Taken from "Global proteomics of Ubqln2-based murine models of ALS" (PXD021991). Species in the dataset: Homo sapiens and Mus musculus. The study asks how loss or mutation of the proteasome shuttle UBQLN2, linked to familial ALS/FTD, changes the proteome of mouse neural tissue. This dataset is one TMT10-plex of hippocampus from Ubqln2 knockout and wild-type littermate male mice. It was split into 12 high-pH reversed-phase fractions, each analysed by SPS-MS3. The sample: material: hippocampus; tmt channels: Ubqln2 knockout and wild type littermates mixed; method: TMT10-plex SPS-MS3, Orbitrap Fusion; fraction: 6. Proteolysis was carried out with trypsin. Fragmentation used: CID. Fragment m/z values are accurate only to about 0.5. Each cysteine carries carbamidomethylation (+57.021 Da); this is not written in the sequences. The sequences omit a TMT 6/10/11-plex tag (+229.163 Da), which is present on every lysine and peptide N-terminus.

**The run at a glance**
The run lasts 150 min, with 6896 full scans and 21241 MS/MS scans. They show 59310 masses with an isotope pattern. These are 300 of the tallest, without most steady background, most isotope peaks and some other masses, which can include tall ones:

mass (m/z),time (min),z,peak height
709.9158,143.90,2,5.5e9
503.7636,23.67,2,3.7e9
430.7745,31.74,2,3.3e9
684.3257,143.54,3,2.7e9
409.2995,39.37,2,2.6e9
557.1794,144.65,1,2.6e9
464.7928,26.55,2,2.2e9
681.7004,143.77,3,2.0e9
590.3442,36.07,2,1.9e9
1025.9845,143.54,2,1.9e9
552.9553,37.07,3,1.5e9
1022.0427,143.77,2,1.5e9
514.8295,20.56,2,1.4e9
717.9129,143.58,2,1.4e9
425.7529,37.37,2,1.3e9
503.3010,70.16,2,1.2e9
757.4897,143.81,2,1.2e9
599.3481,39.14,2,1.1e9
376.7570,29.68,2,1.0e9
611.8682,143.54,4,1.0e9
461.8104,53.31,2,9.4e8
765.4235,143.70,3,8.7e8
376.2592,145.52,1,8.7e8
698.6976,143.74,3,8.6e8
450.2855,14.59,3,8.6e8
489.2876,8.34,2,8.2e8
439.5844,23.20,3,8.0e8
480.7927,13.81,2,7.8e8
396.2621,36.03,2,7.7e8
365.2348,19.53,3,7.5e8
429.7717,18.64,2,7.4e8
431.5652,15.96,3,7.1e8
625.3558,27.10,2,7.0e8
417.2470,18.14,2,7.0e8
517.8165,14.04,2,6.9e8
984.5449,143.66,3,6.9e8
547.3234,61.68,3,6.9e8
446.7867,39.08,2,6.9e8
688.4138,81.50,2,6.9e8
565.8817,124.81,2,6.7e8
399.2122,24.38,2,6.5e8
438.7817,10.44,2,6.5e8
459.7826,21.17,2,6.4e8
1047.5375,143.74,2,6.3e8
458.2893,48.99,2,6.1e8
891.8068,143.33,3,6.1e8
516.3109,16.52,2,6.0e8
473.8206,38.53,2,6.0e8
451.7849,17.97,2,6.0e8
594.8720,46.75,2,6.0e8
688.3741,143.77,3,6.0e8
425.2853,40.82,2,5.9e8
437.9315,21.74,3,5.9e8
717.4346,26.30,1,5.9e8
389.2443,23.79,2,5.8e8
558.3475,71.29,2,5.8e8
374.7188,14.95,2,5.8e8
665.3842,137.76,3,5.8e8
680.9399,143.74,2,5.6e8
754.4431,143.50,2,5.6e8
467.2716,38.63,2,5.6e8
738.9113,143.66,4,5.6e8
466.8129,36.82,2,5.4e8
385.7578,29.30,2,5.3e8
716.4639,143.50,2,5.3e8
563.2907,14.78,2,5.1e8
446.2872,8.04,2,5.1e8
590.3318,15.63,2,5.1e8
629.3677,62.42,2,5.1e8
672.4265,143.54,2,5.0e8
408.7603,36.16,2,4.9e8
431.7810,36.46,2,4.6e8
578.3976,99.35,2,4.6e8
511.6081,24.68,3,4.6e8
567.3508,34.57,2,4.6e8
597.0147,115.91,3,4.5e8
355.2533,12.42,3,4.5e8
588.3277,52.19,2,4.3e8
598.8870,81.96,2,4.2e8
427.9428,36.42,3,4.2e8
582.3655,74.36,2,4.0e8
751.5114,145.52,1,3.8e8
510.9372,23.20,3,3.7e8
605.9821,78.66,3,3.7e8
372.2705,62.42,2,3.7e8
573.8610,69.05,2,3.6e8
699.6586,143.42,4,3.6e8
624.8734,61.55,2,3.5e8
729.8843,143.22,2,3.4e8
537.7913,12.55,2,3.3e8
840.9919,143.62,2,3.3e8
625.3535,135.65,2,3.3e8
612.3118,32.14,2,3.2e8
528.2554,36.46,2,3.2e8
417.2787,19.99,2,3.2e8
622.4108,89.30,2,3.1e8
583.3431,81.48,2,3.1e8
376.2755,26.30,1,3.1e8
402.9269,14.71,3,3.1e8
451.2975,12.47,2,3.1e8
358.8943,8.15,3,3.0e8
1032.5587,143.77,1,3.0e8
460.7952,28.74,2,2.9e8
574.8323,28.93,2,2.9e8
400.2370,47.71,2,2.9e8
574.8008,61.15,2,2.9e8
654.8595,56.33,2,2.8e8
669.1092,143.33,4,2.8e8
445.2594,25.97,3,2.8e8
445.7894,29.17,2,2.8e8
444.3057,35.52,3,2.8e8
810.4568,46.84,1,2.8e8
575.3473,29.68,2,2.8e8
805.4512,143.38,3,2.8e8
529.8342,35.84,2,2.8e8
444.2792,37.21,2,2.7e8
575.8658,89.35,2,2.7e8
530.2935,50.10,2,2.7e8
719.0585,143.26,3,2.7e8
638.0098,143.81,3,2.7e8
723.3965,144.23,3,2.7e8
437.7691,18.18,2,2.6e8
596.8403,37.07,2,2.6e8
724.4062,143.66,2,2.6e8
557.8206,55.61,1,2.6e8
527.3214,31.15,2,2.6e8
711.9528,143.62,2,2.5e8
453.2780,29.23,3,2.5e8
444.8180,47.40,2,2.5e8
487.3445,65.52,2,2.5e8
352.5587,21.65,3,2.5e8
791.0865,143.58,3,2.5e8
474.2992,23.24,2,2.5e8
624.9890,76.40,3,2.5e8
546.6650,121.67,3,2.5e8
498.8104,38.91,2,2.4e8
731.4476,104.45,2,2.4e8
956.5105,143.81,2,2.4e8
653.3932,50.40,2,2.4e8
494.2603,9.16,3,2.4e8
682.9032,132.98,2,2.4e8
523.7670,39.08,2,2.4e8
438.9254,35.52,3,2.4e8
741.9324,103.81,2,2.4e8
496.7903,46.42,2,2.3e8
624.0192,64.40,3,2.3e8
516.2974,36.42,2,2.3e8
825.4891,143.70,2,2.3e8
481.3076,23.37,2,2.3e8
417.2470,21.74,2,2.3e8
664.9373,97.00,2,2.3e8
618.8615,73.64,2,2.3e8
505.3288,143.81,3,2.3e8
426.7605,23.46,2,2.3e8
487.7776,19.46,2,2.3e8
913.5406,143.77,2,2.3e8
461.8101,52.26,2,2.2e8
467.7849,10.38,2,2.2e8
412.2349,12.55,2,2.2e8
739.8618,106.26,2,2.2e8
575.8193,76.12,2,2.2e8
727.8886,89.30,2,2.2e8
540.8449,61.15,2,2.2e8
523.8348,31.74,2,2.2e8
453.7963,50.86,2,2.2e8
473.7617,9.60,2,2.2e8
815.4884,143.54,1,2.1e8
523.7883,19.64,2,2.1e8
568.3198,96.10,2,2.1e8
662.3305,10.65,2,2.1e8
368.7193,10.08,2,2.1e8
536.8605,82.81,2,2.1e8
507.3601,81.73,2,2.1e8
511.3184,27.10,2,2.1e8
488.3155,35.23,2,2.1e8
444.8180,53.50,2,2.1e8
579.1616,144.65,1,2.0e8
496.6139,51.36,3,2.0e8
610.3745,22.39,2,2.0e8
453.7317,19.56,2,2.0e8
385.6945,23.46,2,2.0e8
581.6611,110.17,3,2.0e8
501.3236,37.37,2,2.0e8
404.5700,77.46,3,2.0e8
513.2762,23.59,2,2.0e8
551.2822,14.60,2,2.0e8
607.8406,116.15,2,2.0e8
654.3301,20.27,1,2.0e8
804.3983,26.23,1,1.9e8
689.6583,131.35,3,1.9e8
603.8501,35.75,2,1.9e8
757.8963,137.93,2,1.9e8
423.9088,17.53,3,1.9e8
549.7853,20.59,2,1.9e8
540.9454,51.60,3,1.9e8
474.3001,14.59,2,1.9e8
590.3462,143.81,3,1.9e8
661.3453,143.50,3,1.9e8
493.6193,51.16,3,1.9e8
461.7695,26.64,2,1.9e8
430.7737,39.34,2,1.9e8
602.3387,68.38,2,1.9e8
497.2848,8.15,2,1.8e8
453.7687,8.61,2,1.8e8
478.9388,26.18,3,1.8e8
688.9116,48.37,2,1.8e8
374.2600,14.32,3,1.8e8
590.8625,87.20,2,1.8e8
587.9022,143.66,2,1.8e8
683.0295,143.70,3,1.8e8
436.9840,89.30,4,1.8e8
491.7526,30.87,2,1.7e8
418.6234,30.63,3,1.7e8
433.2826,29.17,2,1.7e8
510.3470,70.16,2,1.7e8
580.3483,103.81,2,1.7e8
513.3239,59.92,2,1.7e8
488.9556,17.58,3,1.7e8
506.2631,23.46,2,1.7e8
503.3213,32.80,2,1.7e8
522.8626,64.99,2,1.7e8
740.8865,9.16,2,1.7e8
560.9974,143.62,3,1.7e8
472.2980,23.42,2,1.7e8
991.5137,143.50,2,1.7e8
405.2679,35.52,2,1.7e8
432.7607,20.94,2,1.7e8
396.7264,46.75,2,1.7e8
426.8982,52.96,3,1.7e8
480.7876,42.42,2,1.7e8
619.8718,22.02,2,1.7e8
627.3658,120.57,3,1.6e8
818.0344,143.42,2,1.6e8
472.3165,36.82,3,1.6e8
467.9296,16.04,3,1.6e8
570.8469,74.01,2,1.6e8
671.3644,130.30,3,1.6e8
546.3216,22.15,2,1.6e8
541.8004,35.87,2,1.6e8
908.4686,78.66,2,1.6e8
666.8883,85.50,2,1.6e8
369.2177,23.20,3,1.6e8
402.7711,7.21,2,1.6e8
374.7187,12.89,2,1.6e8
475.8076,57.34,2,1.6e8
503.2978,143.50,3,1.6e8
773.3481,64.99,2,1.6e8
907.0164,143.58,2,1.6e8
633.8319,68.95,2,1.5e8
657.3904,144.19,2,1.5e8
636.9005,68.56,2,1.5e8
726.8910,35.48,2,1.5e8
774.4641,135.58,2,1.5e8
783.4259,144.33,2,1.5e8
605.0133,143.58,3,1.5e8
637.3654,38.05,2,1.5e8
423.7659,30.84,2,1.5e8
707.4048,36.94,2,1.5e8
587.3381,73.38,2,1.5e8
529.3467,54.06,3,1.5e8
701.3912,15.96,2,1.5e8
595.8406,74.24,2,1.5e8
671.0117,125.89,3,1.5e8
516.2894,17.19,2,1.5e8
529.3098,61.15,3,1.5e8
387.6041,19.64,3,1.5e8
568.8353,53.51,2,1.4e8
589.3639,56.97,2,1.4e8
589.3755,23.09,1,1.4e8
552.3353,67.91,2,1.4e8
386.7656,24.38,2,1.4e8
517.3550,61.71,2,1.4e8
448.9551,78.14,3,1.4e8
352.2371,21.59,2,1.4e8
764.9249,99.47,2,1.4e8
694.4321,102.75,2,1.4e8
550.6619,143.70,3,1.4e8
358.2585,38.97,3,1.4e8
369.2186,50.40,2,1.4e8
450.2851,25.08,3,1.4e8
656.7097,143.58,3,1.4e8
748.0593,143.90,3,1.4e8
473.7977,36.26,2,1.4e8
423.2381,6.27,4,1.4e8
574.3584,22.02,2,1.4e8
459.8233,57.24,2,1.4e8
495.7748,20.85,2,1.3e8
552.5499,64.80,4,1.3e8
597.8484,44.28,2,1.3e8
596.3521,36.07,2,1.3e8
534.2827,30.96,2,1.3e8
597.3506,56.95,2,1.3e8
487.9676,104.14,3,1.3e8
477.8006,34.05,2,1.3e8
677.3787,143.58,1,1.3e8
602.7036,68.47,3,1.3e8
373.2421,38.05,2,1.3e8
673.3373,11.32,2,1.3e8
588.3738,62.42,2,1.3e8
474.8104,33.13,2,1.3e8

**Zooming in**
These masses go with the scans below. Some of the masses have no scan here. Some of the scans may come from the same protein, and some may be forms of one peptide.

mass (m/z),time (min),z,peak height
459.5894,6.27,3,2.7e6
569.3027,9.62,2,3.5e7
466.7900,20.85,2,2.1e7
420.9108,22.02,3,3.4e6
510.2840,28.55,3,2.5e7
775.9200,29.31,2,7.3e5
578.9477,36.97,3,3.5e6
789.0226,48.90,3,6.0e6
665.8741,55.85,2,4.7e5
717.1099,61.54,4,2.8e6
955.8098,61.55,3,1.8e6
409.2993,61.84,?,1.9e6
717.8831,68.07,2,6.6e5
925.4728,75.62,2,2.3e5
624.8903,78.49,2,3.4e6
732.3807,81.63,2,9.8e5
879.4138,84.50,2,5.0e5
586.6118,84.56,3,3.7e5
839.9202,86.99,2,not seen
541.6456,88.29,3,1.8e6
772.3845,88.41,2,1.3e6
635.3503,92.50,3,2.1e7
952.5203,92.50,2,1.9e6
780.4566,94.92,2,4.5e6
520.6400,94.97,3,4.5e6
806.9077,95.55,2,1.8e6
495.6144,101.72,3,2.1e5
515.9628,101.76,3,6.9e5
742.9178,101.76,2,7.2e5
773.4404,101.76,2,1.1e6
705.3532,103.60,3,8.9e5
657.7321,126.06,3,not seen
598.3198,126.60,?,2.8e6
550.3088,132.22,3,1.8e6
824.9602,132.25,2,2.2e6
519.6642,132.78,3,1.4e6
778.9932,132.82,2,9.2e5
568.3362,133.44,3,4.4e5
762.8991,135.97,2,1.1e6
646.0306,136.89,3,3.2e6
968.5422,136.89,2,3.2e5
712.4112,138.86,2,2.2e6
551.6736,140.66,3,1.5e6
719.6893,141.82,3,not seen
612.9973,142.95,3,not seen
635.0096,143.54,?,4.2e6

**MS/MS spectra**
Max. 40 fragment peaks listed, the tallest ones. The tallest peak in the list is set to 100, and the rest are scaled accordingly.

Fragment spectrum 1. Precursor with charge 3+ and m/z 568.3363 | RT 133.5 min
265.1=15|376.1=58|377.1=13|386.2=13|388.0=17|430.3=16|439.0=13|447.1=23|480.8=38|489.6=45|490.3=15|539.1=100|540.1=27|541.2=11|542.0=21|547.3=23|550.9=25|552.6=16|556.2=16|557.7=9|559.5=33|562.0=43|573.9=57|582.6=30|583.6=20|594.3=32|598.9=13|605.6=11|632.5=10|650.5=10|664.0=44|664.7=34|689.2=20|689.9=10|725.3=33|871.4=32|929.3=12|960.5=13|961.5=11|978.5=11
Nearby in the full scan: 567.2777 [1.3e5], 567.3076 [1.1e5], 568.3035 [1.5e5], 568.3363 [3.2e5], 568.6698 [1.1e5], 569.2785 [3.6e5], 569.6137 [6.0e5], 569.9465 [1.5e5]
Labelled peaks: 376.1 (y1+), 377.1 (y1+ 13C), 386.2 (b2+), 430.3 (b7-H2O++), 439.0 (b7++), 480.8 (b8-H2O++), 489.6 (b8++), 539.1 (y2+), 540.1 (y2+ 13C), 573.9 (b9-H2O++), 582.6 (b9++), 650.5 (y9-H2O++), 664.0 (b10++), 725.3 (y3+), 960.5 (b8-H2O+), 978.5 (b8+)
Hits:
1. GVPPPSITWYK	high, 99%

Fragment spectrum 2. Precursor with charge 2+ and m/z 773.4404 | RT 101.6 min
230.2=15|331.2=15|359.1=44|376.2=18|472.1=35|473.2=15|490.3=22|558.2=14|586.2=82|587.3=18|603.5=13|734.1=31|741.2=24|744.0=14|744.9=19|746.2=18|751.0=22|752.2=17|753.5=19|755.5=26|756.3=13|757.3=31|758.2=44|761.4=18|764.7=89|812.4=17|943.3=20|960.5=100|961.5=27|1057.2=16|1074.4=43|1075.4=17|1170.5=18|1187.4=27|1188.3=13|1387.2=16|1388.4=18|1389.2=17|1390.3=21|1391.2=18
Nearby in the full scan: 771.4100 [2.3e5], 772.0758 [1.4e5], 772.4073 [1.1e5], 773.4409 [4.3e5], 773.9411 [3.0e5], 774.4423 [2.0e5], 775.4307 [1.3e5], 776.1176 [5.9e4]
Labelled peaks: 331.2 (a1+), 359.1 (b1+), 376.2 (y1+), 472.1 (b2+), 490.3 (y2+), 558.2 (a3+), 586.2 (b3+), 587.3 (b3+ 13C), 603.5 (y3+), 734.1 (y4+), 764.7 (prec-H2O++), 812.4 (b5+), 943.3 (b6+), 960.5 (y6+), 961.5 (y6+ 13C), 1074.4 (y7+), 1075.4 (y7+ 13C), 1170.5 (b8+), 1187.4 (y8+), 1188.3 (y8+ 13C)
Hits:
1. EINPEMLNK	high, 99%

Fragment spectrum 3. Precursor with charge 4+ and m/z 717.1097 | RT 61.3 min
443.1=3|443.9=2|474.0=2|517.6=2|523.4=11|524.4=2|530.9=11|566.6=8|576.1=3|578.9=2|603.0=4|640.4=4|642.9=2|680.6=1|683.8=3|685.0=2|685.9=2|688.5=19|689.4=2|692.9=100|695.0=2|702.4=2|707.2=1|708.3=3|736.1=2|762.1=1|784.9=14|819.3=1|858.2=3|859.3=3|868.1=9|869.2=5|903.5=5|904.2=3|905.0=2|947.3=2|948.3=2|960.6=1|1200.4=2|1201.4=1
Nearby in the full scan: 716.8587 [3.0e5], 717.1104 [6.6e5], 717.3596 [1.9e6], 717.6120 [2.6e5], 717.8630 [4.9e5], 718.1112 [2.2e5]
Labelled peaks: 523.4 (y13+++), 530.9 (b9++), 566.6 (b10++), 603.0 (y15+++), 640.4 (y16+++), 692.9 (prec-H3PO4++++), 784.9 (y13++), 868.1 (y14++ or b16-H2O++), 903.5 (y15++), 947.3 (b8+), 948.3 (b8+ 13C)
Hits:
1. ASSATDGQLAS[Phospho]PGENGEVRPGQAK	fairly high, 85%

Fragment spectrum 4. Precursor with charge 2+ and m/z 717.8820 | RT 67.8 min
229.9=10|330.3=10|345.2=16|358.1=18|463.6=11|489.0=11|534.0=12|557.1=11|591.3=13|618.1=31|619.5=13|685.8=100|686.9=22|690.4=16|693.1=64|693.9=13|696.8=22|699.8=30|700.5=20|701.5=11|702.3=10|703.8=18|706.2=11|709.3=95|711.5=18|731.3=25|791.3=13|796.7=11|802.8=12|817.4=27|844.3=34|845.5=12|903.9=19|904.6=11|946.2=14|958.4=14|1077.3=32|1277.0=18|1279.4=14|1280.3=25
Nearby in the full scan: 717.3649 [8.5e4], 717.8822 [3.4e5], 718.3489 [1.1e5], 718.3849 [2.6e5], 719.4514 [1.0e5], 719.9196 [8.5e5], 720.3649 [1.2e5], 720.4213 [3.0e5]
Labelled peaks: 358.1 (b1+), 618.1 (b3+), 731.3 (b4+), 817.4 (y7+), 844.3 (b5+), 845.5 (b5+ 13C), 946.2 (y8+), 958.4 (b6+), 1077.3 (y9+)
Hits:
1. QMELLNTNSR	high, 99%

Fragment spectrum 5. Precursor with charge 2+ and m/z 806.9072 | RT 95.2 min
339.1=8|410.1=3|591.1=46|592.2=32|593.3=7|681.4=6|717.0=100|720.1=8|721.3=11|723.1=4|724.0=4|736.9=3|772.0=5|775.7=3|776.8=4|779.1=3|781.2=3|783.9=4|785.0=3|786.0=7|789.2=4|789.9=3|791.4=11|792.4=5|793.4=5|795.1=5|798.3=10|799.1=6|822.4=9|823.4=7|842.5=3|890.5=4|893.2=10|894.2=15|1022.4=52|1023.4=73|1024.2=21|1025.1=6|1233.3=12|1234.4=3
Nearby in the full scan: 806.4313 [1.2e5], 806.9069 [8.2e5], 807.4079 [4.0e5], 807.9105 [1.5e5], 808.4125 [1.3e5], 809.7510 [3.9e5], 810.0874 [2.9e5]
Labelled peaks: 591.1 (y5+), 720.1 (y6+), 723.1 (b4+), 791.4 (y7+), 792.4 (y7+ 13C), 822.4 (b5+), 890.5 (y8+), 893.2 (b6+), 1022.4 (b7+)
Hits:
1. NSEYVAEPIQAY	low, 55%

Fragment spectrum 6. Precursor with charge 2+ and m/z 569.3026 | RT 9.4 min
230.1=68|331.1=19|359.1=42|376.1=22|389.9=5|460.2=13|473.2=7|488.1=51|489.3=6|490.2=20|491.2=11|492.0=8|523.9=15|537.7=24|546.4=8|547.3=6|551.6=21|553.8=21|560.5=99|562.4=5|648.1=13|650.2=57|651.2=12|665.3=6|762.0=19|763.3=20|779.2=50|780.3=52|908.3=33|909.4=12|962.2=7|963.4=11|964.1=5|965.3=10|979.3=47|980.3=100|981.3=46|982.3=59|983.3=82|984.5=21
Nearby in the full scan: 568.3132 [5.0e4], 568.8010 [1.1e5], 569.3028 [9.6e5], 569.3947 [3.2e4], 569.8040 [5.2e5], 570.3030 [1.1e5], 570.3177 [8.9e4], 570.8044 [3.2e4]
Labelled peaks: 359.1 (y3+), 473.2 (b2-NH3+), 490.2 (b2+), 560.5 (prec-H2O++), 648.1 (y5+), 779.2 (b4+), 963.4 (b6+)
Hits:
1. M[Oxidation]LECIAR	medium, 80%

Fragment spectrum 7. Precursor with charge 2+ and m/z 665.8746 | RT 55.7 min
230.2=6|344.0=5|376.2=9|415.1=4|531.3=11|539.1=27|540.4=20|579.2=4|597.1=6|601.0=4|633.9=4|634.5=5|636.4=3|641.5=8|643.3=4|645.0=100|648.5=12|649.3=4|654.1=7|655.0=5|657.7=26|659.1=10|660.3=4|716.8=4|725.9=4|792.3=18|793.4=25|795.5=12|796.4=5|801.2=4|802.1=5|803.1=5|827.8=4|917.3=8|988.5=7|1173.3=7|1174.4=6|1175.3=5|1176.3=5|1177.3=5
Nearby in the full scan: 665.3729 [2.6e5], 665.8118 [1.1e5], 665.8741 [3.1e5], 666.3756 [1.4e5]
Labelled peaks: 344.0 (b1+), 376.2 (y1+), 415.1 (b2+), 539.1 (y2+), 654.1 (y3+), 657.7 (prec-NH3++), 659.1 (b4-H2O+), 792.3 (b5+)
Hits:
1. NAYVDYK	fairly high, 95%

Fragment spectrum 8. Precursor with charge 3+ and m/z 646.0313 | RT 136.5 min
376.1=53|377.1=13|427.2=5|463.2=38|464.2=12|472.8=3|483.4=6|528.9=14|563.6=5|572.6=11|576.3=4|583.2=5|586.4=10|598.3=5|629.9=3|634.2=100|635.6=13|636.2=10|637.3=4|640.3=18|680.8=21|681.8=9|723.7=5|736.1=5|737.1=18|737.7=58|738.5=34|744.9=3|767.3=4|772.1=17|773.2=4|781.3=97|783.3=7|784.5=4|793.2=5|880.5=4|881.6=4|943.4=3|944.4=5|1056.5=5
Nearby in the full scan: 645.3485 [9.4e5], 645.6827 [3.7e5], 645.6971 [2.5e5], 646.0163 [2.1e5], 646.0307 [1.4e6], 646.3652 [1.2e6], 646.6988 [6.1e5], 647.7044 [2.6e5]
Labelled peaks: 376.1 (y1+), 377.1 (y1+ 13C), 463.2 (y2+), 464.2 (y2+ 13C), 528.9 (b7++), 572.6 (b8++), 576.3 (y3+), 640.3 (prec-H2O+++), 680.8 (b10++), 737.7 (b11++), 772.1 (b12-H2O++), 781.3 (b12++), 783.3 (b5+), 784.5 (b5+ 13C), 793.2 (y5+), 880.5 (y6+), 943.4 (b6+), 1056.5 (b7+)
Hits:
1. QIQLACLSCGLSK	high, 99%

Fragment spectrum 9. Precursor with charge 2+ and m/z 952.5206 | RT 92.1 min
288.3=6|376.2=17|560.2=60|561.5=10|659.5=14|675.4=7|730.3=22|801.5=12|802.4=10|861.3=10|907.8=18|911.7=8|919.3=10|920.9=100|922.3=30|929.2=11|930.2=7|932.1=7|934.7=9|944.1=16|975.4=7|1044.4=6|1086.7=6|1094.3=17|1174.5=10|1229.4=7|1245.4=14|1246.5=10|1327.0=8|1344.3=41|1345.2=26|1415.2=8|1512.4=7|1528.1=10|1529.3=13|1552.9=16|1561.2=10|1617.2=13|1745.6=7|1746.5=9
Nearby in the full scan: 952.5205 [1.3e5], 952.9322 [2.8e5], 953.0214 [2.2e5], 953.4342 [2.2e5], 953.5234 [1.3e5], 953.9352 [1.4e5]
Labelled peaks: 376.2 (y1+), 560.2 (y3+ or b3+), 659.5 (b4+), 675.4 (y4+), 730.3 (b5+), 801.5 (b6+), 861.3 (y6+), 929.2 (b7+), 930.2 (b7+ 13C), 975.4 (y7+), 1086.7 (y8-NH3+), 1174.5 (y9+), 1229.4 (b10+), 1245.4 (y10+), 1246.5 (y10+ 13C), 1344.3 (b11+ or y11+)
Hits:
1. LGCVAAQNGEDAIK	high, 99%

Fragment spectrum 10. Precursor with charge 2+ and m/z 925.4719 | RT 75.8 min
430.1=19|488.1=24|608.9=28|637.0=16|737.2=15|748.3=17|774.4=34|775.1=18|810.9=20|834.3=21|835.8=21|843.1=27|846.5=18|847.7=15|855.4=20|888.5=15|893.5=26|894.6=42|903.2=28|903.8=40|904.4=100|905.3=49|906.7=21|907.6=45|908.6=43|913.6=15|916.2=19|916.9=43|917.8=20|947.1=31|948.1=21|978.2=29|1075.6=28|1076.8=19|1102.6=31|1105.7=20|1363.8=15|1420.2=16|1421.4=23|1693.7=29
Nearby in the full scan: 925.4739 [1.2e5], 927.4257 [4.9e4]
Labelled peaks: 430.1 (y4+), 488.1 (b2+), 774.4 (y8+), 834.3 (b5+), 916.2 (prec-H2O++), 916.9 (prec-NH3++), 947.1 (b6+), 948.1 (b6+ 13C), 1075.6 (b7+), 1102.6 (y11+)
Hits:
1. EEMQSLQGGTEAIAR via the M+1 peak	medium, 70%

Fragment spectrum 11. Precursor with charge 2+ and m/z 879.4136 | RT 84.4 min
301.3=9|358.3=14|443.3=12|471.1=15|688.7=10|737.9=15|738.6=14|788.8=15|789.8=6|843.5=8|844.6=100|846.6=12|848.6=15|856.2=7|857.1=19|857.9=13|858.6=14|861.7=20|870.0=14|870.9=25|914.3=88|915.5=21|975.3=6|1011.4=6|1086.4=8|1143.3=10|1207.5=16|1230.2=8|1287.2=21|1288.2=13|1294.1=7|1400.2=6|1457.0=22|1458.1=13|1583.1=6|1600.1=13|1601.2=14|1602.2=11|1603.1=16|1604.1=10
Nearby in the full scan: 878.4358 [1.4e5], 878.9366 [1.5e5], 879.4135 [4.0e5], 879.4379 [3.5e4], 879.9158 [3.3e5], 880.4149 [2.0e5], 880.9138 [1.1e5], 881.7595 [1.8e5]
Labelled peaks: 301.3 (b1+), 358.3 (b2+), 443.3 (a3+), 471.1 (b3+), 844.6 (b8+), 914.3 (y8+), 915.5 (y8+ 13C), 975.3 (b9+), 1011.4 (y9-H2O+), 1086.4 (y10+), 1143.3 (y11+), 1207.5 (b11+), 1230.2 (y12+)
Hits:
1. AGLGSGGDMTMSMTGR	high, 99%

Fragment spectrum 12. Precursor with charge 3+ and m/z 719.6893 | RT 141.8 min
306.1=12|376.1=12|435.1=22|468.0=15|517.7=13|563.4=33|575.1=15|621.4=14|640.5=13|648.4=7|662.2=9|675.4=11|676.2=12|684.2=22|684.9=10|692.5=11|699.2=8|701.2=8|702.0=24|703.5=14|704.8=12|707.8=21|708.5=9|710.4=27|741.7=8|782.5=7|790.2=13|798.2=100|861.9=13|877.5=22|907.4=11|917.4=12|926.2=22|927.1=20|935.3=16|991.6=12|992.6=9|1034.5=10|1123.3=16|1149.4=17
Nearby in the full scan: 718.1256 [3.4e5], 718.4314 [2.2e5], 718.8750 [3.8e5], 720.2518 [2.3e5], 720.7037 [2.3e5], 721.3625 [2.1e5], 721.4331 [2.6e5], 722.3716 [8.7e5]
Labelled peaks: 306.1 (y2+), 435.1 (y3+), 563.4 (y4+), 575.1 (b8++), 676.2 (y5+ or y11++), 684.2 (b10++), 741.7 (b11++), 790.2 (y6+), 798.2 (b12++), 861.9 (b13++), 877.5 (y7+), 917.4 (b6-H2O+ or b14-H2O++), 926.2 (b14++), 935.3 (b6+), 1034.5 (b7+), 1123.3 (y9+), 1149.4 (b8+)
Hits:
1. LTTFNEVDMSNIQEMR	high, 99%

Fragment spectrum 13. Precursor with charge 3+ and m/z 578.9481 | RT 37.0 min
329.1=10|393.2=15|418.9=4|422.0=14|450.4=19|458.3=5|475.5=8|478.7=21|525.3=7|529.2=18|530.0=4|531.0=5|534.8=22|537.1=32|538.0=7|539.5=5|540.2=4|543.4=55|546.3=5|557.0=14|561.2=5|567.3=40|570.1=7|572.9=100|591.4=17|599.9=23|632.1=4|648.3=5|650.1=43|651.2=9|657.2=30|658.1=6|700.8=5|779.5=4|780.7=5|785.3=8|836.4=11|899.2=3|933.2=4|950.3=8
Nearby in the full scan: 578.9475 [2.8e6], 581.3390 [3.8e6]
Labelled peaks: 329.1 (b4++), 393.2 (b5++), 422.0 (y3+), 450.4 (b6++), 475.5 (y8++), 478.7 (b7++), 529.2 (b3+), 530.0 (b3+ 13C), 537.1 (y4+), 538.0 (y4+ 13C), 543.4 (b8++), 572.9 (prec-H2O+++), 599.9 (b9++), 632.1 (y5-H2O+), 648.3 (b10-H2O++), 650.1 (y5+), 651.2 (y5+ 13C), 657.2 (b10++ or b4+), 700.8 (b11++), 780.7 (b12++), 785.3 (b5+), 899.2 (b6+), 933.2 (y8-NH3+), 950.3 (y8+)
Hits:
1. DLAQQNGELDSCR	high, 99%

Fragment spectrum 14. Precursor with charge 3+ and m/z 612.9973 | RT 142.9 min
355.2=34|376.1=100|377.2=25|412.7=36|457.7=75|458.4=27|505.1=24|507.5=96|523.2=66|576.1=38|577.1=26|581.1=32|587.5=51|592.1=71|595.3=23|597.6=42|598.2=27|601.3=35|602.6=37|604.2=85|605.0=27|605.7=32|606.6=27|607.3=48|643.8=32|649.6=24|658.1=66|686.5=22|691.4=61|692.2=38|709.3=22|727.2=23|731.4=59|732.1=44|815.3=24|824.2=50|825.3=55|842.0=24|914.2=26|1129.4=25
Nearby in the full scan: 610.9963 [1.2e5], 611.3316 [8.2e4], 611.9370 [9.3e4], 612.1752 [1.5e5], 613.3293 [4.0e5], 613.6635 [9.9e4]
Labelled peaks: 355.2 (y3++), 376.1 (y1+), 377.2 (y1+ 13C), 412.7 (y4++), 457.7 (b6++), 505.1 (y2-H2O+), 507.5 (b7++), 523.2 (y2+), 576.1 (y7++), 658.1 (b9++), 709.3 (y3+), 731.4 (b10++), 815.3 (b5+), 824.2 (y4+), 914.2 (b6+)
Hits:
1. WSPSQVVDWM[Oxidation]K	high, 99%

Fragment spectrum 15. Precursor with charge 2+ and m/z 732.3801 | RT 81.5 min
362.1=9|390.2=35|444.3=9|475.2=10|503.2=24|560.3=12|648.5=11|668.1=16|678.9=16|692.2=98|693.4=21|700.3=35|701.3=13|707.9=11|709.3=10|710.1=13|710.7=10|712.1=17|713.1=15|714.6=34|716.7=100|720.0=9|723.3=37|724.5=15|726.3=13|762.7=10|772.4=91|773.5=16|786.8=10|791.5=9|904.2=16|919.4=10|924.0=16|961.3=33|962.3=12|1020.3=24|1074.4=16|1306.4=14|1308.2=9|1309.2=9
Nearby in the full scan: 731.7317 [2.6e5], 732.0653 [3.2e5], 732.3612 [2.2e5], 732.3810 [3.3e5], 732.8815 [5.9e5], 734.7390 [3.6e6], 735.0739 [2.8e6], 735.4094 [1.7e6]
Labelled peaks: 362.1 (a1+), 390.2 (b1+), 444.3 (y4+), 475.2 (a2+), 503.2 (b2+), 560.3 (b3+), 692.2 (y6+), 723.3 (prec-H2O++), 772.4 (b5+), 773.5 (b5+ 13C), 904.2 (y8+), 919.4 (b6+), 961.3 (y9+), 962.3 (y9+ 13C), 1020.3 (b7+), 1074.4 (y10+)
Hits:
1. CLGPDFTPATR	high, 99%

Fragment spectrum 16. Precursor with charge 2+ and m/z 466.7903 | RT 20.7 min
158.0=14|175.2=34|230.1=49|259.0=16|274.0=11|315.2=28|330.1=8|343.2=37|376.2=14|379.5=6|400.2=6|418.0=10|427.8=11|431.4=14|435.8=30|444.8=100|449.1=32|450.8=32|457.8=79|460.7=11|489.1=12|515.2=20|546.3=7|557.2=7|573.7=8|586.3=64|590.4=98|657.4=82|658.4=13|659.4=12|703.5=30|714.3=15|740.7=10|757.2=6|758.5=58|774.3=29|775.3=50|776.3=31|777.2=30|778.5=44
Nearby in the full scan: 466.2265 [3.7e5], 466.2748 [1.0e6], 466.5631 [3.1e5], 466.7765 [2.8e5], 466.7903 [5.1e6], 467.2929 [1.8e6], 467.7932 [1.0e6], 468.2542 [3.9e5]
Labelled peaks: 158.0 (y1-NH3+), 175.2 (y1+), 259.0 (y2-NH3+), 315.2 (a1+), 330.1 (y3-NH3+), 343.2 (b1+), 400.2 (y4-H2O+), 418.0 (y4+), 457.8 (prec-H2O++), 489.1 (y5+), 515.2 (b3+), 586.3 (b4+), 590.4 (y6+), 657.4 (b5+), 658.4 (b5+ 13C), 758.5 (b6+)
Hits:
1. ITAAATR	high, 99%

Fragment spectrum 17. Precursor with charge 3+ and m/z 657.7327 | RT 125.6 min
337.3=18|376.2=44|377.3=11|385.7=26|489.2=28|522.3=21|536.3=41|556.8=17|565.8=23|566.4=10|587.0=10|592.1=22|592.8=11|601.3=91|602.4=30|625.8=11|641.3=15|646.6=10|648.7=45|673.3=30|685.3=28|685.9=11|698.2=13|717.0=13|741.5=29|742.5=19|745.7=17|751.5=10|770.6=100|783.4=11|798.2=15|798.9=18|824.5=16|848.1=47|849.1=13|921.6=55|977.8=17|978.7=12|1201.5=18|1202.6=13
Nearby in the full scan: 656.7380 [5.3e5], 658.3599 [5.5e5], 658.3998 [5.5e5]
Labelled peaks: 337.3 (y4++), 376.2 (y1+), 377.3 (y1+ 13C), 385.7 (y5++), 489.2 (y2+), 522.3 (b7++), 556.8 (b8-H2O++), 565.8 (b8++), 601.3 (b9++), 673.3 (y4+), 685.3 (b11++), 698.2 (b4+), 770.6 (y5+), 798.9 (b13++), 824.5 (y6-NH3+), 1201.5 (b9+), 1202.6 (b9+ 13C)
Hits:
1. RPQSMLTSAPALLK	high, 99%

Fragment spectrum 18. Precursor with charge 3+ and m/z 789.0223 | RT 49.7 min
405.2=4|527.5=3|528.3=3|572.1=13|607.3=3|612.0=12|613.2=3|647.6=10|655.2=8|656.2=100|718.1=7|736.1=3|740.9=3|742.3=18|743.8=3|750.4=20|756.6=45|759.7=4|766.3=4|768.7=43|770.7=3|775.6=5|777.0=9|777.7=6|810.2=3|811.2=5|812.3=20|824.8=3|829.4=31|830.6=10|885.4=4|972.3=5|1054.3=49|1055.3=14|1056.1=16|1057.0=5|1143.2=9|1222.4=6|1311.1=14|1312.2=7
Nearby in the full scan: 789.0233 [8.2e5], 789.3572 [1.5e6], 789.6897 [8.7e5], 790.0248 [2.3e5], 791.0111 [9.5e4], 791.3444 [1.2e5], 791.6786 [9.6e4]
Labelled peaks: 572.1 (y10++), 607.3 (y12-H3PO4++), 612.0 (b11++), 613.2 (b5+), 647.6 (y12-NH3++ or y12-H2O++), 655.2 (b12++), 656.2 (y12++), 718.1 (y6+), 740.9 (b14++), 742.3 (b6+), 756.6 (prec-H3PO4+++), 759.7 (y14-H2O++), 768.7 (y14++), 811.2 (b7-H2O+), 812.3 (y15++), 829.4 (b7+), 1054.3 (b9+), 1055.3 (b9+ 13C), 1056.1 (y9+), 1057.0 (y9+ 13C), 1143.2 (y10+), 1222.4 (b11+), 1311.1 (y12+), 1312.2 (y12+ 13C)
Hits:
1. LAAGAESPQPASGNS[Phospho]PSEDDR	high, 98%

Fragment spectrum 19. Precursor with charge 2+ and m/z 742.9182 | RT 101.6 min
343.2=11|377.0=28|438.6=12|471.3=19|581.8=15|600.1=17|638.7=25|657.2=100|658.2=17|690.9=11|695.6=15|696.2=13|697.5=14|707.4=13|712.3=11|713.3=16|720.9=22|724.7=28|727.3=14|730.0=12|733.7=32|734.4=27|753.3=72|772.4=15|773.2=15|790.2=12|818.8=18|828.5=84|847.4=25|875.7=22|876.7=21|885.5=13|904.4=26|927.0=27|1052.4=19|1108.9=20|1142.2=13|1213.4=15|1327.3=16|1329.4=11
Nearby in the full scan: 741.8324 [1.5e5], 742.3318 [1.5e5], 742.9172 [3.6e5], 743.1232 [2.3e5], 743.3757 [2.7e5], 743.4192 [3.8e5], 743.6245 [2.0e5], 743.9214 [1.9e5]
Labelled peaks: 343.2 (b1+), 471.3 (b2+), 600.1 (b3+), 657.2 (y6+), 658.2 (y6+ 13C), 696.2 (b4-NH3+), 713.3 (b4+), 733.7 (prec-H2O++), 772.4 (y7+), 828.5 (b5+), 885.5 (y8+)
Hits:
1. LQELDLTGNPR	high, 99%

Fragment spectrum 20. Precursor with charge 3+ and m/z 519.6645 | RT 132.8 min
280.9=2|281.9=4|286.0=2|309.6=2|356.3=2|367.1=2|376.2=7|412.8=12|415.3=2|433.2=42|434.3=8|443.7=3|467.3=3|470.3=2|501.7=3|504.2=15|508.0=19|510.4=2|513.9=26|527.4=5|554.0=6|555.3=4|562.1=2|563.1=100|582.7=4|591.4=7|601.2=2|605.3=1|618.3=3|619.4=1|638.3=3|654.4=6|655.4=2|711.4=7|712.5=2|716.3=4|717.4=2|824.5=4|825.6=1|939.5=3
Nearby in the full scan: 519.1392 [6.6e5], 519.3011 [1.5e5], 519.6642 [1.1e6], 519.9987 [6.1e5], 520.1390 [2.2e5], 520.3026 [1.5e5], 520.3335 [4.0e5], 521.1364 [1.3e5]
Labelled peaks: 309.6 (y4++), 376.2 (y1+), 412.8 (b6++), 433.2 (y2+), 434.3 (y2+ 13C), 501.7 (y8++), 504.2 (y3+), 513.9 (prec-H2O+++), 555.3 (b3+), 563.1 (b9++), 591.4 (b10++), 618.3 (y4+), 654.4 (b4+), 655.4 (b4+ 13C), 711.4 (b5+), 712.5 (b5+ 13C), 716.3 (y5-NH3+), 717.4 (y5-NH3+ 13C), 824.5 (b6+), 825.6 (b6+ 13C), 939.5 (b7+)
Hits:
1. VIIVGLDNAGK	high, 99%

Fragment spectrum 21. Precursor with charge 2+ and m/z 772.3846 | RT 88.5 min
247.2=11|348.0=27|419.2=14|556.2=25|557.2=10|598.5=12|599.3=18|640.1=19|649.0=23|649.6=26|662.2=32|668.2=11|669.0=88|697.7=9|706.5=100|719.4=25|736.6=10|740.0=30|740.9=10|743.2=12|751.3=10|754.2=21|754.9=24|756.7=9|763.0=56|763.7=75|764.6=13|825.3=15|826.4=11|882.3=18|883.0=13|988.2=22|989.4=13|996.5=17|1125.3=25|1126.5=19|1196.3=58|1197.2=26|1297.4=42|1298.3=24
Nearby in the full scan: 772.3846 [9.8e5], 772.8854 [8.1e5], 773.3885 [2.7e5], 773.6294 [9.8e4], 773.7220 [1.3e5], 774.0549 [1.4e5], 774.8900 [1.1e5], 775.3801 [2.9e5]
Labelled peaks: 348.0 (y4+), 419.2 (y5+), 556.2 (b3+), 557.2 (b3+ 13C), 662.2 (y7+), 719.4 (b4+), 763.7 (prec-H2O++), 825.3 (y8+), 882.3 (b5+), 988.2 (y9+), 989.4 (y9+ 13C), 996.5 (b6+), 1125.3 (b7+), 1126.5 (b7+ 13C), 1196.3 (b8+), 1197.2 (b8+ 13C), 1297.4 (b9+), 1298.3 (b9+ 13C)
Hits:
1. INVYYNEATGGN	high, 99%

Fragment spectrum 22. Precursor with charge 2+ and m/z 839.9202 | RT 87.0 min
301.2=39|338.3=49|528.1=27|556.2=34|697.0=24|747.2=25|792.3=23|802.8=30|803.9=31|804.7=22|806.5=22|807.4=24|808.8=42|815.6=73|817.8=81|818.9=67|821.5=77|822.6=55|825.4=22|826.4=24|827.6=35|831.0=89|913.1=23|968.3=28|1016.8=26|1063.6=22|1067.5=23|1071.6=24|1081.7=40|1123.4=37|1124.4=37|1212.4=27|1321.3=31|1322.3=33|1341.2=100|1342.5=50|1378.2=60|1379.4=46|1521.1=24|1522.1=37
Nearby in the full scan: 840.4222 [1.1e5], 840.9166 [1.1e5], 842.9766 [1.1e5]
Labelled peaks: 301.2 (b1+), 338.3 (y2+), 528.1 (a4+), 556.2 (b4+), 697.0 (y5+), 825.4 (a7+), 826.4 (y6+), 831.0 (prec-H2O++), 1063.6 (b9-H2O+), 1081.7 (b9+), 1123.4 (y9+), 1212.4 (b10+), 1321.3 (y11+), 1378.2 (y12+), 1379.4 (y12+ 13C)
Hits:
1. AGPTPAEEVMEYR	high, 99%

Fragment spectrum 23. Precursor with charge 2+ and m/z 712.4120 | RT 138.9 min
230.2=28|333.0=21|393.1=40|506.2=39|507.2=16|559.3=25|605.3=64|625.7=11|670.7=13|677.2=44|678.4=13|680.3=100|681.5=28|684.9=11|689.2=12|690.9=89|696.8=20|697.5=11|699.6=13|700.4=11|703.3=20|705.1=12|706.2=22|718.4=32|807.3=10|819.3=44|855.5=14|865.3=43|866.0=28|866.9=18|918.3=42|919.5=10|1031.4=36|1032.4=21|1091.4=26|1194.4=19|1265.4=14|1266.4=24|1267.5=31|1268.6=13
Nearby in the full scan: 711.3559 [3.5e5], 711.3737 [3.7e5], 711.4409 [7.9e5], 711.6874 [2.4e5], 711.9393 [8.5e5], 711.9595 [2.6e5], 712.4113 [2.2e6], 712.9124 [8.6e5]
Labelled peaks: 333.0 (y3+), 393.1 (b1+), 506.2 (b2+), 507.2 (b2+ 13C), 559.3 (y5+), 605.3 (b3+), 689.2 (y6-NH3+), 703.3 (prec-H2O++), 706.2 (y6+), 718.4 (b4+), 819.3 (y7+), 865.3 (b5+), 918.3 (y8+), 919.5 (y8+ 13C), 1031.4 (y9+), 1032.4 (y9+ 13C), 1091.4 (b7+)
Hits:
1. YLVIFPEGTR	high, 99%

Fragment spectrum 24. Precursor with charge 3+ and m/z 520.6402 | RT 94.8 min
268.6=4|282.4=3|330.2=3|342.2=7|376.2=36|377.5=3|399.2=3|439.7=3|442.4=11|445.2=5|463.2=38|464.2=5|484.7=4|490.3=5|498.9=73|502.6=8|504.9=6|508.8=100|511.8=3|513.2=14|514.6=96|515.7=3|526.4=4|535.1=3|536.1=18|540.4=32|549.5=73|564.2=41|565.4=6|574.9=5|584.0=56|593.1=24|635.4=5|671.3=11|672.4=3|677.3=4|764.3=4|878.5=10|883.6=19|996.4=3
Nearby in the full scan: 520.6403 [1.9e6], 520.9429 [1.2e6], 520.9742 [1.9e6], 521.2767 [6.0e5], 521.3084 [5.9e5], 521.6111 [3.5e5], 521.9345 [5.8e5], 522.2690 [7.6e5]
Labelled peaks: 376.2 (y1+), 442.4 (b6++ or b2+), 463.2 (y2+), 464.2 (y2+ 13C), 498.9 (b7++), 502.6 (y7++), 514.6 (prec-H2O+++), 540.4 (b8-H2O++), 549.5 (b8++), 564.2 (y3+), 565.4 (y3+ 13C), 584.0 (b9-H2O++), 593.1 (b9++), 671.3 (b4+), 672.4 (b4+ 13C), 677.3 (y4+), 883.6 (b6+), 996.4 (b7+)
Hits:
1. VLDNPDLTSK	high, 98%

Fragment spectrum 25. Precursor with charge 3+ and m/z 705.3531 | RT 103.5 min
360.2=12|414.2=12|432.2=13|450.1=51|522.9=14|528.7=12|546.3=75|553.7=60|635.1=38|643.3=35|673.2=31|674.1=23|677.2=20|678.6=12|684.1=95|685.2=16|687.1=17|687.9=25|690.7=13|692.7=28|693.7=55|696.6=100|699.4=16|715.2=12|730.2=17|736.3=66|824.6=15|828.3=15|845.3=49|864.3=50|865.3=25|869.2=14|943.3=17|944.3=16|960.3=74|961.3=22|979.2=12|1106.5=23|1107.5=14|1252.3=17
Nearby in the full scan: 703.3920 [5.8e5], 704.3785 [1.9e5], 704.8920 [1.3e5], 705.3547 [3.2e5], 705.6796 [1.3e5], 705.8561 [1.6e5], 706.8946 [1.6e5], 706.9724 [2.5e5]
Labelled peaks: 360.2 (y3+), 414.2 (y8-H2O++), 546.3 (y5+), 553.7 (b7++), 635.1 (b8++), 643.3 (y6+), 692.7 (b9++), 699.4 (prec-H2O+++), 715.2 (b4+), 730.2 (y7+), 736.3 (b10++), 845.3 (y8+), 943.3 (b6+), 1106.5 (b7+), 1107.5 (b7+ 13C)
Hits:
1. ELNELDYYDSPSVNAR	fairly high, 90%

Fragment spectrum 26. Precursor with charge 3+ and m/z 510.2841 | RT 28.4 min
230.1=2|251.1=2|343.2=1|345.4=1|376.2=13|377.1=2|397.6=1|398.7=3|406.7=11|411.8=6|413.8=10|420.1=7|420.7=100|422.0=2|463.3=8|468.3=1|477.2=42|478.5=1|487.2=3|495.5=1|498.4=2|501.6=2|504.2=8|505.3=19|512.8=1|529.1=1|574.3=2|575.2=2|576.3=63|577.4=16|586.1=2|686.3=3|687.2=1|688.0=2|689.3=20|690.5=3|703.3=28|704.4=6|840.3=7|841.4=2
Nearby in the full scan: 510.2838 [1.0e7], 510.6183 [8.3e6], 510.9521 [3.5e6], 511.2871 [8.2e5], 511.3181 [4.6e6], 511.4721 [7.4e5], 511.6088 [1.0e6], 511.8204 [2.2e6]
Labelled peaks: 376.2 (y1+), 377.1 (y1+ 13C), 411.8 (b5-H2O++), 413.8 (y5++), 420.7 (b5++), 477.2 (b6++), 487.2 (y2-H2O+), 505.3 (y2+), 574.3 (b3+), 576.3 (y3+), 686.3 (b4-NH3+), 687.2 (b4-NH3+ 13C), 689.3 (y4+), 690.5 (y4+ 13C), 703.3 (b4+), 704.4 (b4+ 13C), 840.3 (b5+), 841.4 (b5+ 13C)
Hits:
1. ENTEHLAEK	high, 99%

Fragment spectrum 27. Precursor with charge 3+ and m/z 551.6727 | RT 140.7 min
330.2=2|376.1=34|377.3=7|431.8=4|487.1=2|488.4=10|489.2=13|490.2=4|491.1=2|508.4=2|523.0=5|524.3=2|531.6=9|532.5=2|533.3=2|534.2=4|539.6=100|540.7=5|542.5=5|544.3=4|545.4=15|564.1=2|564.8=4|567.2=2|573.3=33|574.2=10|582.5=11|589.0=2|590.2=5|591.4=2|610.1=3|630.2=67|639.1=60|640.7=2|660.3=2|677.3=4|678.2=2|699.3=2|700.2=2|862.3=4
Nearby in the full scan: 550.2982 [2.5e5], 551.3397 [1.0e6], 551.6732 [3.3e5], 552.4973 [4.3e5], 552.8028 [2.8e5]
Labelled peaks: none made
Hits: not identified

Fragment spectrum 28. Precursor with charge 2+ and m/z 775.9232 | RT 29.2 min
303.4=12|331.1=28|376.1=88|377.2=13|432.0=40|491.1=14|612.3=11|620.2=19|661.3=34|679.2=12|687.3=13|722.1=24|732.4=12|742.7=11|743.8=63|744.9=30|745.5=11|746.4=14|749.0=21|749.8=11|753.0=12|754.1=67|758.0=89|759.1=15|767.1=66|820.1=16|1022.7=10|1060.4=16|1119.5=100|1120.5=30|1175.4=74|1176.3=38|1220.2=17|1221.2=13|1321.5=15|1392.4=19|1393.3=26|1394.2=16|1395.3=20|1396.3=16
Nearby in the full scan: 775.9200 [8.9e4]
Labelled peaks: 331.1 (b1+), 376.1 (y1+), 377.2 (y1+ 13C), 432.0 (b2+), 491.1 (y2+), 612.3 (b4-H2O+), 620.2 (y3+), 767.1 (prec-H2O++), 820.1 (y5+), 1060.4 (b8+), 1119.5 (y8+), 1120.5 (y8+ 13C), 1175.4 (b9+), 1176.3 (b9+ 13C)
Hits:
1. TTPTTAEEDK	high, 99%

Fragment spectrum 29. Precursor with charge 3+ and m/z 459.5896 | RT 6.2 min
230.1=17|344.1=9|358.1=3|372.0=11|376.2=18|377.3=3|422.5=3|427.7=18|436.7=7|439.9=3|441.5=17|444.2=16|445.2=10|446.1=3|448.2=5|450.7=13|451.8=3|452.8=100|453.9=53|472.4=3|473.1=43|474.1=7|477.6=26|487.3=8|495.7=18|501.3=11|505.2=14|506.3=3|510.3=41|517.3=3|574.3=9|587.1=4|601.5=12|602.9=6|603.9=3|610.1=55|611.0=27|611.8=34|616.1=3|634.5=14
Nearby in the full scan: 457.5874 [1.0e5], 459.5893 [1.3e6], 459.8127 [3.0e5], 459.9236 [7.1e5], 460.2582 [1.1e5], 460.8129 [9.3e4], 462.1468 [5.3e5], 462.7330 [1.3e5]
Labelled peaks: 344.1 (b1+), 372.0 (b4++), 376.2 (y1+), 377.3 (y1+ 13C), 427.7 (b5-H2O++), 436.7 (b5++), 452.8 (y5++), 473.1 (b2+), 474.1 (b2+ 13C), 487.3 (y2-H2O+), 501.3 (b6++), 505.2 (y2+), 506.3 (y2+ 13C), 517.3 (y6++), 587.1 (b3+)
Hits:
1. NENREEK	high, 98%

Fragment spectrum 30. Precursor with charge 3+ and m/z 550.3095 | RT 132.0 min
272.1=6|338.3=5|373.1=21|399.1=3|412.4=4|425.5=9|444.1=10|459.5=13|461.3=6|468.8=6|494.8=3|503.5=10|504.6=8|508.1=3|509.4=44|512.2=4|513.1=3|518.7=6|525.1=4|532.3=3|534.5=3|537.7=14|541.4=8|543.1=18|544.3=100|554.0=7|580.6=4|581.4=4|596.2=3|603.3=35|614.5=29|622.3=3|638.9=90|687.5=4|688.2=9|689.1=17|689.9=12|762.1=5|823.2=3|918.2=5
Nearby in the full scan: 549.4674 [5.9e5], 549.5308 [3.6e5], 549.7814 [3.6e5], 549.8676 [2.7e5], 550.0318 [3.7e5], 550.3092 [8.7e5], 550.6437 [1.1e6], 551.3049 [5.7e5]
Labelled peaks: 373.1 (y3+), 444.1 (y4+), 468.8 (b6++), 508.1 (b2+), 509.4 (b7-H2O++), 543.1 (y5+), 544.3 (prec-H2O+++), 554.0 (b8++), 596.2 (y6-H2O+), 603.3 (b9++), 638.9 (b10++), 689.1 (b11++)
Hits:
1. DYIDISVAVATPR	high, 99%

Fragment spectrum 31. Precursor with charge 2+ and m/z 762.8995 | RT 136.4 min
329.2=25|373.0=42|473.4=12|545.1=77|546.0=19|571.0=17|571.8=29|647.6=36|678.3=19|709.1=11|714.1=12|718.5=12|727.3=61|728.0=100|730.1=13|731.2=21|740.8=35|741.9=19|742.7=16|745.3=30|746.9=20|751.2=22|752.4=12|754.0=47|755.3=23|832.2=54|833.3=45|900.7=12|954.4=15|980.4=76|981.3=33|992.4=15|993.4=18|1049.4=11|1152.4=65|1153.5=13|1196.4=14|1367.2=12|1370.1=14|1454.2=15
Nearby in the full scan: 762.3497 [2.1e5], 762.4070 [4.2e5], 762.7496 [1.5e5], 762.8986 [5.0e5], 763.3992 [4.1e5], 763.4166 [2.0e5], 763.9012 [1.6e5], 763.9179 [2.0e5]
Labelled peaks: 329.2 (b1+), 373.0 (y3+), 545.1 (y5+), 546.0 (y5+ 13C), 571.0 (b3+), 718.5 (b4+), 754.0 (prec-H2O++), 954.4 (y8+), 980.4 (b6+), 981.3 (b6+ 13C), 1152.4 (b8+), 1153.5 (b8+ 13C), 1196.4 (y10+)
Hits:
1. VIEFFDGDTPR	high, 98%

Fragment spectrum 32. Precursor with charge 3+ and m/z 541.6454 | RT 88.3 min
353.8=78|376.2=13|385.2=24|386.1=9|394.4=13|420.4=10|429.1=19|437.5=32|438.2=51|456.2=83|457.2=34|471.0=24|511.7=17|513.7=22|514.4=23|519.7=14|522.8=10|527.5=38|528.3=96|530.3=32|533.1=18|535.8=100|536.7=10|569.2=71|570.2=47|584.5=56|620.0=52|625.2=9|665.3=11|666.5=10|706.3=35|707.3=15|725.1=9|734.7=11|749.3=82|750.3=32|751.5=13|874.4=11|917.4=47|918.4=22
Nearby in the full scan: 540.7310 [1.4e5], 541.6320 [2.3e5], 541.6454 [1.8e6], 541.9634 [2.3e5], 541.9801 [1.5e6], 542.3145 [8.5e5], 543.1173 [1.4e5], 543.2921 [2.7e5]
Labelled peaks: 353.8 (y6++), 385.2 (y3+), 437.5 (y8++), 456.2 (y4+), 527.5 (b7++), 535.8 (prec-H2O+++), 569.2 (y5+), 584.5 (b8++), 620.0 (b9++), 706.3 (y6+), 707.3 (y6+ 13C), 725.1 (b11++), 749.3 (b4+), 750.3 (b4+ 13C), 874.4 (y8+), 917.4 (b6+), 918.4 (b6+ 13C)
Hits:
1. VQYEPAHLAPLR	high, 99%

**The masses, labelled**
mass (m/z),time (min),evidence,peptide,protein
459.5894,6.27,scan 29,NENREEK,Cnksr2
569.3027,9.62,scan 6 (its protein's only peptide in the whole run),M[Oxidation]LECIAR (uncertain),"NCAPG2, if the peptide is right (rests on one peptide)"
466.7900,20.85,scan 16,ITAAATR,Htt
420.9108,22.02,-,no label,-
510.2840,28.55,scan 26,ENTEHLAEK,Cep170b
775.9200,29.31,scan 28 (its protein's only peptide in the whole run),TTPTTAEEDK,Nudt17 (rests on one peptide)
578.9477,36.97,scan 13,DLAQQNGELDSCR,Cep170b
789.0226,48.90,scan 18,LAAGAESPQPASGNS[Phospho]PSEDDR,Prkce
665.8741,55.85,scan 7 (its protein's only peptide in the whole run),NAYVDYK,Spag1 (rests on one peptide)
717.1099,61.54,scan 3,ASSATDGQLAS[Phospho]PGENGEVRPGQAK,Prkce
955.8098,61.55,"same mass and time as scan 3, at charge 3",ASSATDGQLAS[Phospho]PGENGEVRPGQAK,Prkce
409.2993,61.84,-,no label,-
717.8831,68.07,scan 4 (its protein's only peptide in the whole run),QMELLNTNSR,Etnppl (rests on one peptide)
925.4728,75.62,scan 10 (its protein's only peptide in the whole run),EEMQSLQGGTEAIAR via the M+1 peak (uncertain),"Jmy, if the peptide is right (rests on one peptide)"
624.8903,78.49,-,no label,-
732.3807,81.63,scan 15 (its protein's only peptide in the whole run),CLGPDFTPATR,Ngb (rests on one peptide)
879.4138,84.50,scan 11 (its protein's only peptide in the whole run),AGLGSGGDMTMSMTGR,Ccdc9 (rests on one peptide)
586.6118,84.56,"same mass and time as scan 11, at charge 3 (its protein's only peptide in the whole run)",AGLGSGGDMTMSMTGR,Ccdc9 (rests on one peptide)
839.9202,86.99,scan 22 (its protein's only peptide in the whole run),AGPTPAEEVMEYR,Sympk (rests on one peptide)
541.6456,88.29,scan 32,VQYEPAHLAPLR,Zbtb18
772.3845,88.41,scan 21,INVYYNEATGGN,Tubb4a
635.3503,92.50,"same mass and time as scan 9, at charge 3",LGCVAAQNGEDAIK,Prkce
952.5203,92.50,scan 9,LGCVAAQNGEDAIK,Prkce
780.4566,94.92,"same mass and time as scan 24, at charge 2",VLDNPDLTSK,Cnksr2
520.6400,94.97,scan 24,VLDNPDLTSK,Cnksr2
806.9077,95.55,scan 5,NSEYVAEPIQAY (uncertain),"Xpnpep1, if the peptide is right"
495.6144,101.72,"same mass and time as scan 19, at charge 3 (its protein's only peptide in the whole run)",LQELDLTGNPR,Phlpp1 (rests on one peptide)
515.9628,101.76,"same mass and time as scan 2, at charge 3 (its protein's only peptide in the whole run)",EINPEMLNK,Uchl1 (rests on one peptide)
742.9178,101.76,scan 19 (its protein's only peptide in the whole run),LQELDLTGNPR,Phlpp1 (rests on one peptide)
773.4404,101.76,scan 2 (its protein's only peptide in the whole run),EINPEMLNK,Uchl1 (rests on one peptide)
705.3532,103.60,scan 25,ELNELDYYDSPSVNAR,Actn1
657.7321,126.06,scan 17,RPQSMLTSAPALLK,Cnksr2
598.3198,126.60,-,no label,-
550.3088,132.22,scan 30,DYIDISVAVATPR,Dlst
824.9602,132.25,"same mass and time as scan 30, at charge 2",DYIDISVAVATPR,Dlst
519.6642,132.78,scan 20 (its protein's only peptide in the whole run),VIIVGLDNAGK,Arl5a (or a close relative) (rests on one peptide)
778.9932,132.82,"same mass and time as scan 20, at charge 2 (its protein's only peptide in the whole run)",VIIVGLDNAGK,Arl5a (or a close relative) (rests on one peptide)
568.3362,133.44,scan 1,GVPPPSITWYK,Sdk2
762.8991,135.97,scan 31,VIEFFDGDTPR,Cep170b
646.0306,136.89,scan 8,QIQLACLSCGLSK,Plcl1
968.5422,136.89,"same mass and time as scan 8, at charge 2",QIQLACLSCGLSK,Plcl1
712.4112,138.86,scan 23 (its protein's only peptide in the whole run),YLVIFPEGTR,Agpat5 (rests on one peptide)
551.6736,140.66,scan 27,no label,-
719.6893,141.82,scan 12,LTTFNEVDMSNIQEMR,Dlst
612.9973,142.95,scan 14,WSPSQVVDWM[Oxidation]K,Cnksr2
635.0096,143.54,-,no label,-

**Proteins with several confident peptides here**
- Scans 3, 9 and 18: 3 peptides of Protein kinase C epsilon type (Prkce, P16054). These scans cover residues 323-343, 378-401 and 650-663 of its 737 residues.
- Scans 12 and 30: 2 peptides of Dihydrolipoyllysine-residue succinyltransferase component of 2-oxoglutarate dehydrogenase complex, mitochondrial (Dlst, Q9D2G2). These scans cover residues 249-264 and 314-326 of its 454 residues.
- Scans 13, 26 and 31: 3 peptides of Centrosomal protein of 170 kDa protein B (Cep170b, Q80U49). These scans cover residues 197-209, 405-415 and 1434-1442 of its 1574 residues.
- Scans 14, 17, 24 and 29: 4 peptides of Connector enhancer of kinase suppressor of ras 2 (Cnksr2, Q80YA9). These scans cover residues 11-21, 296-309, 896-902 and 973-982 of its 1032 residues.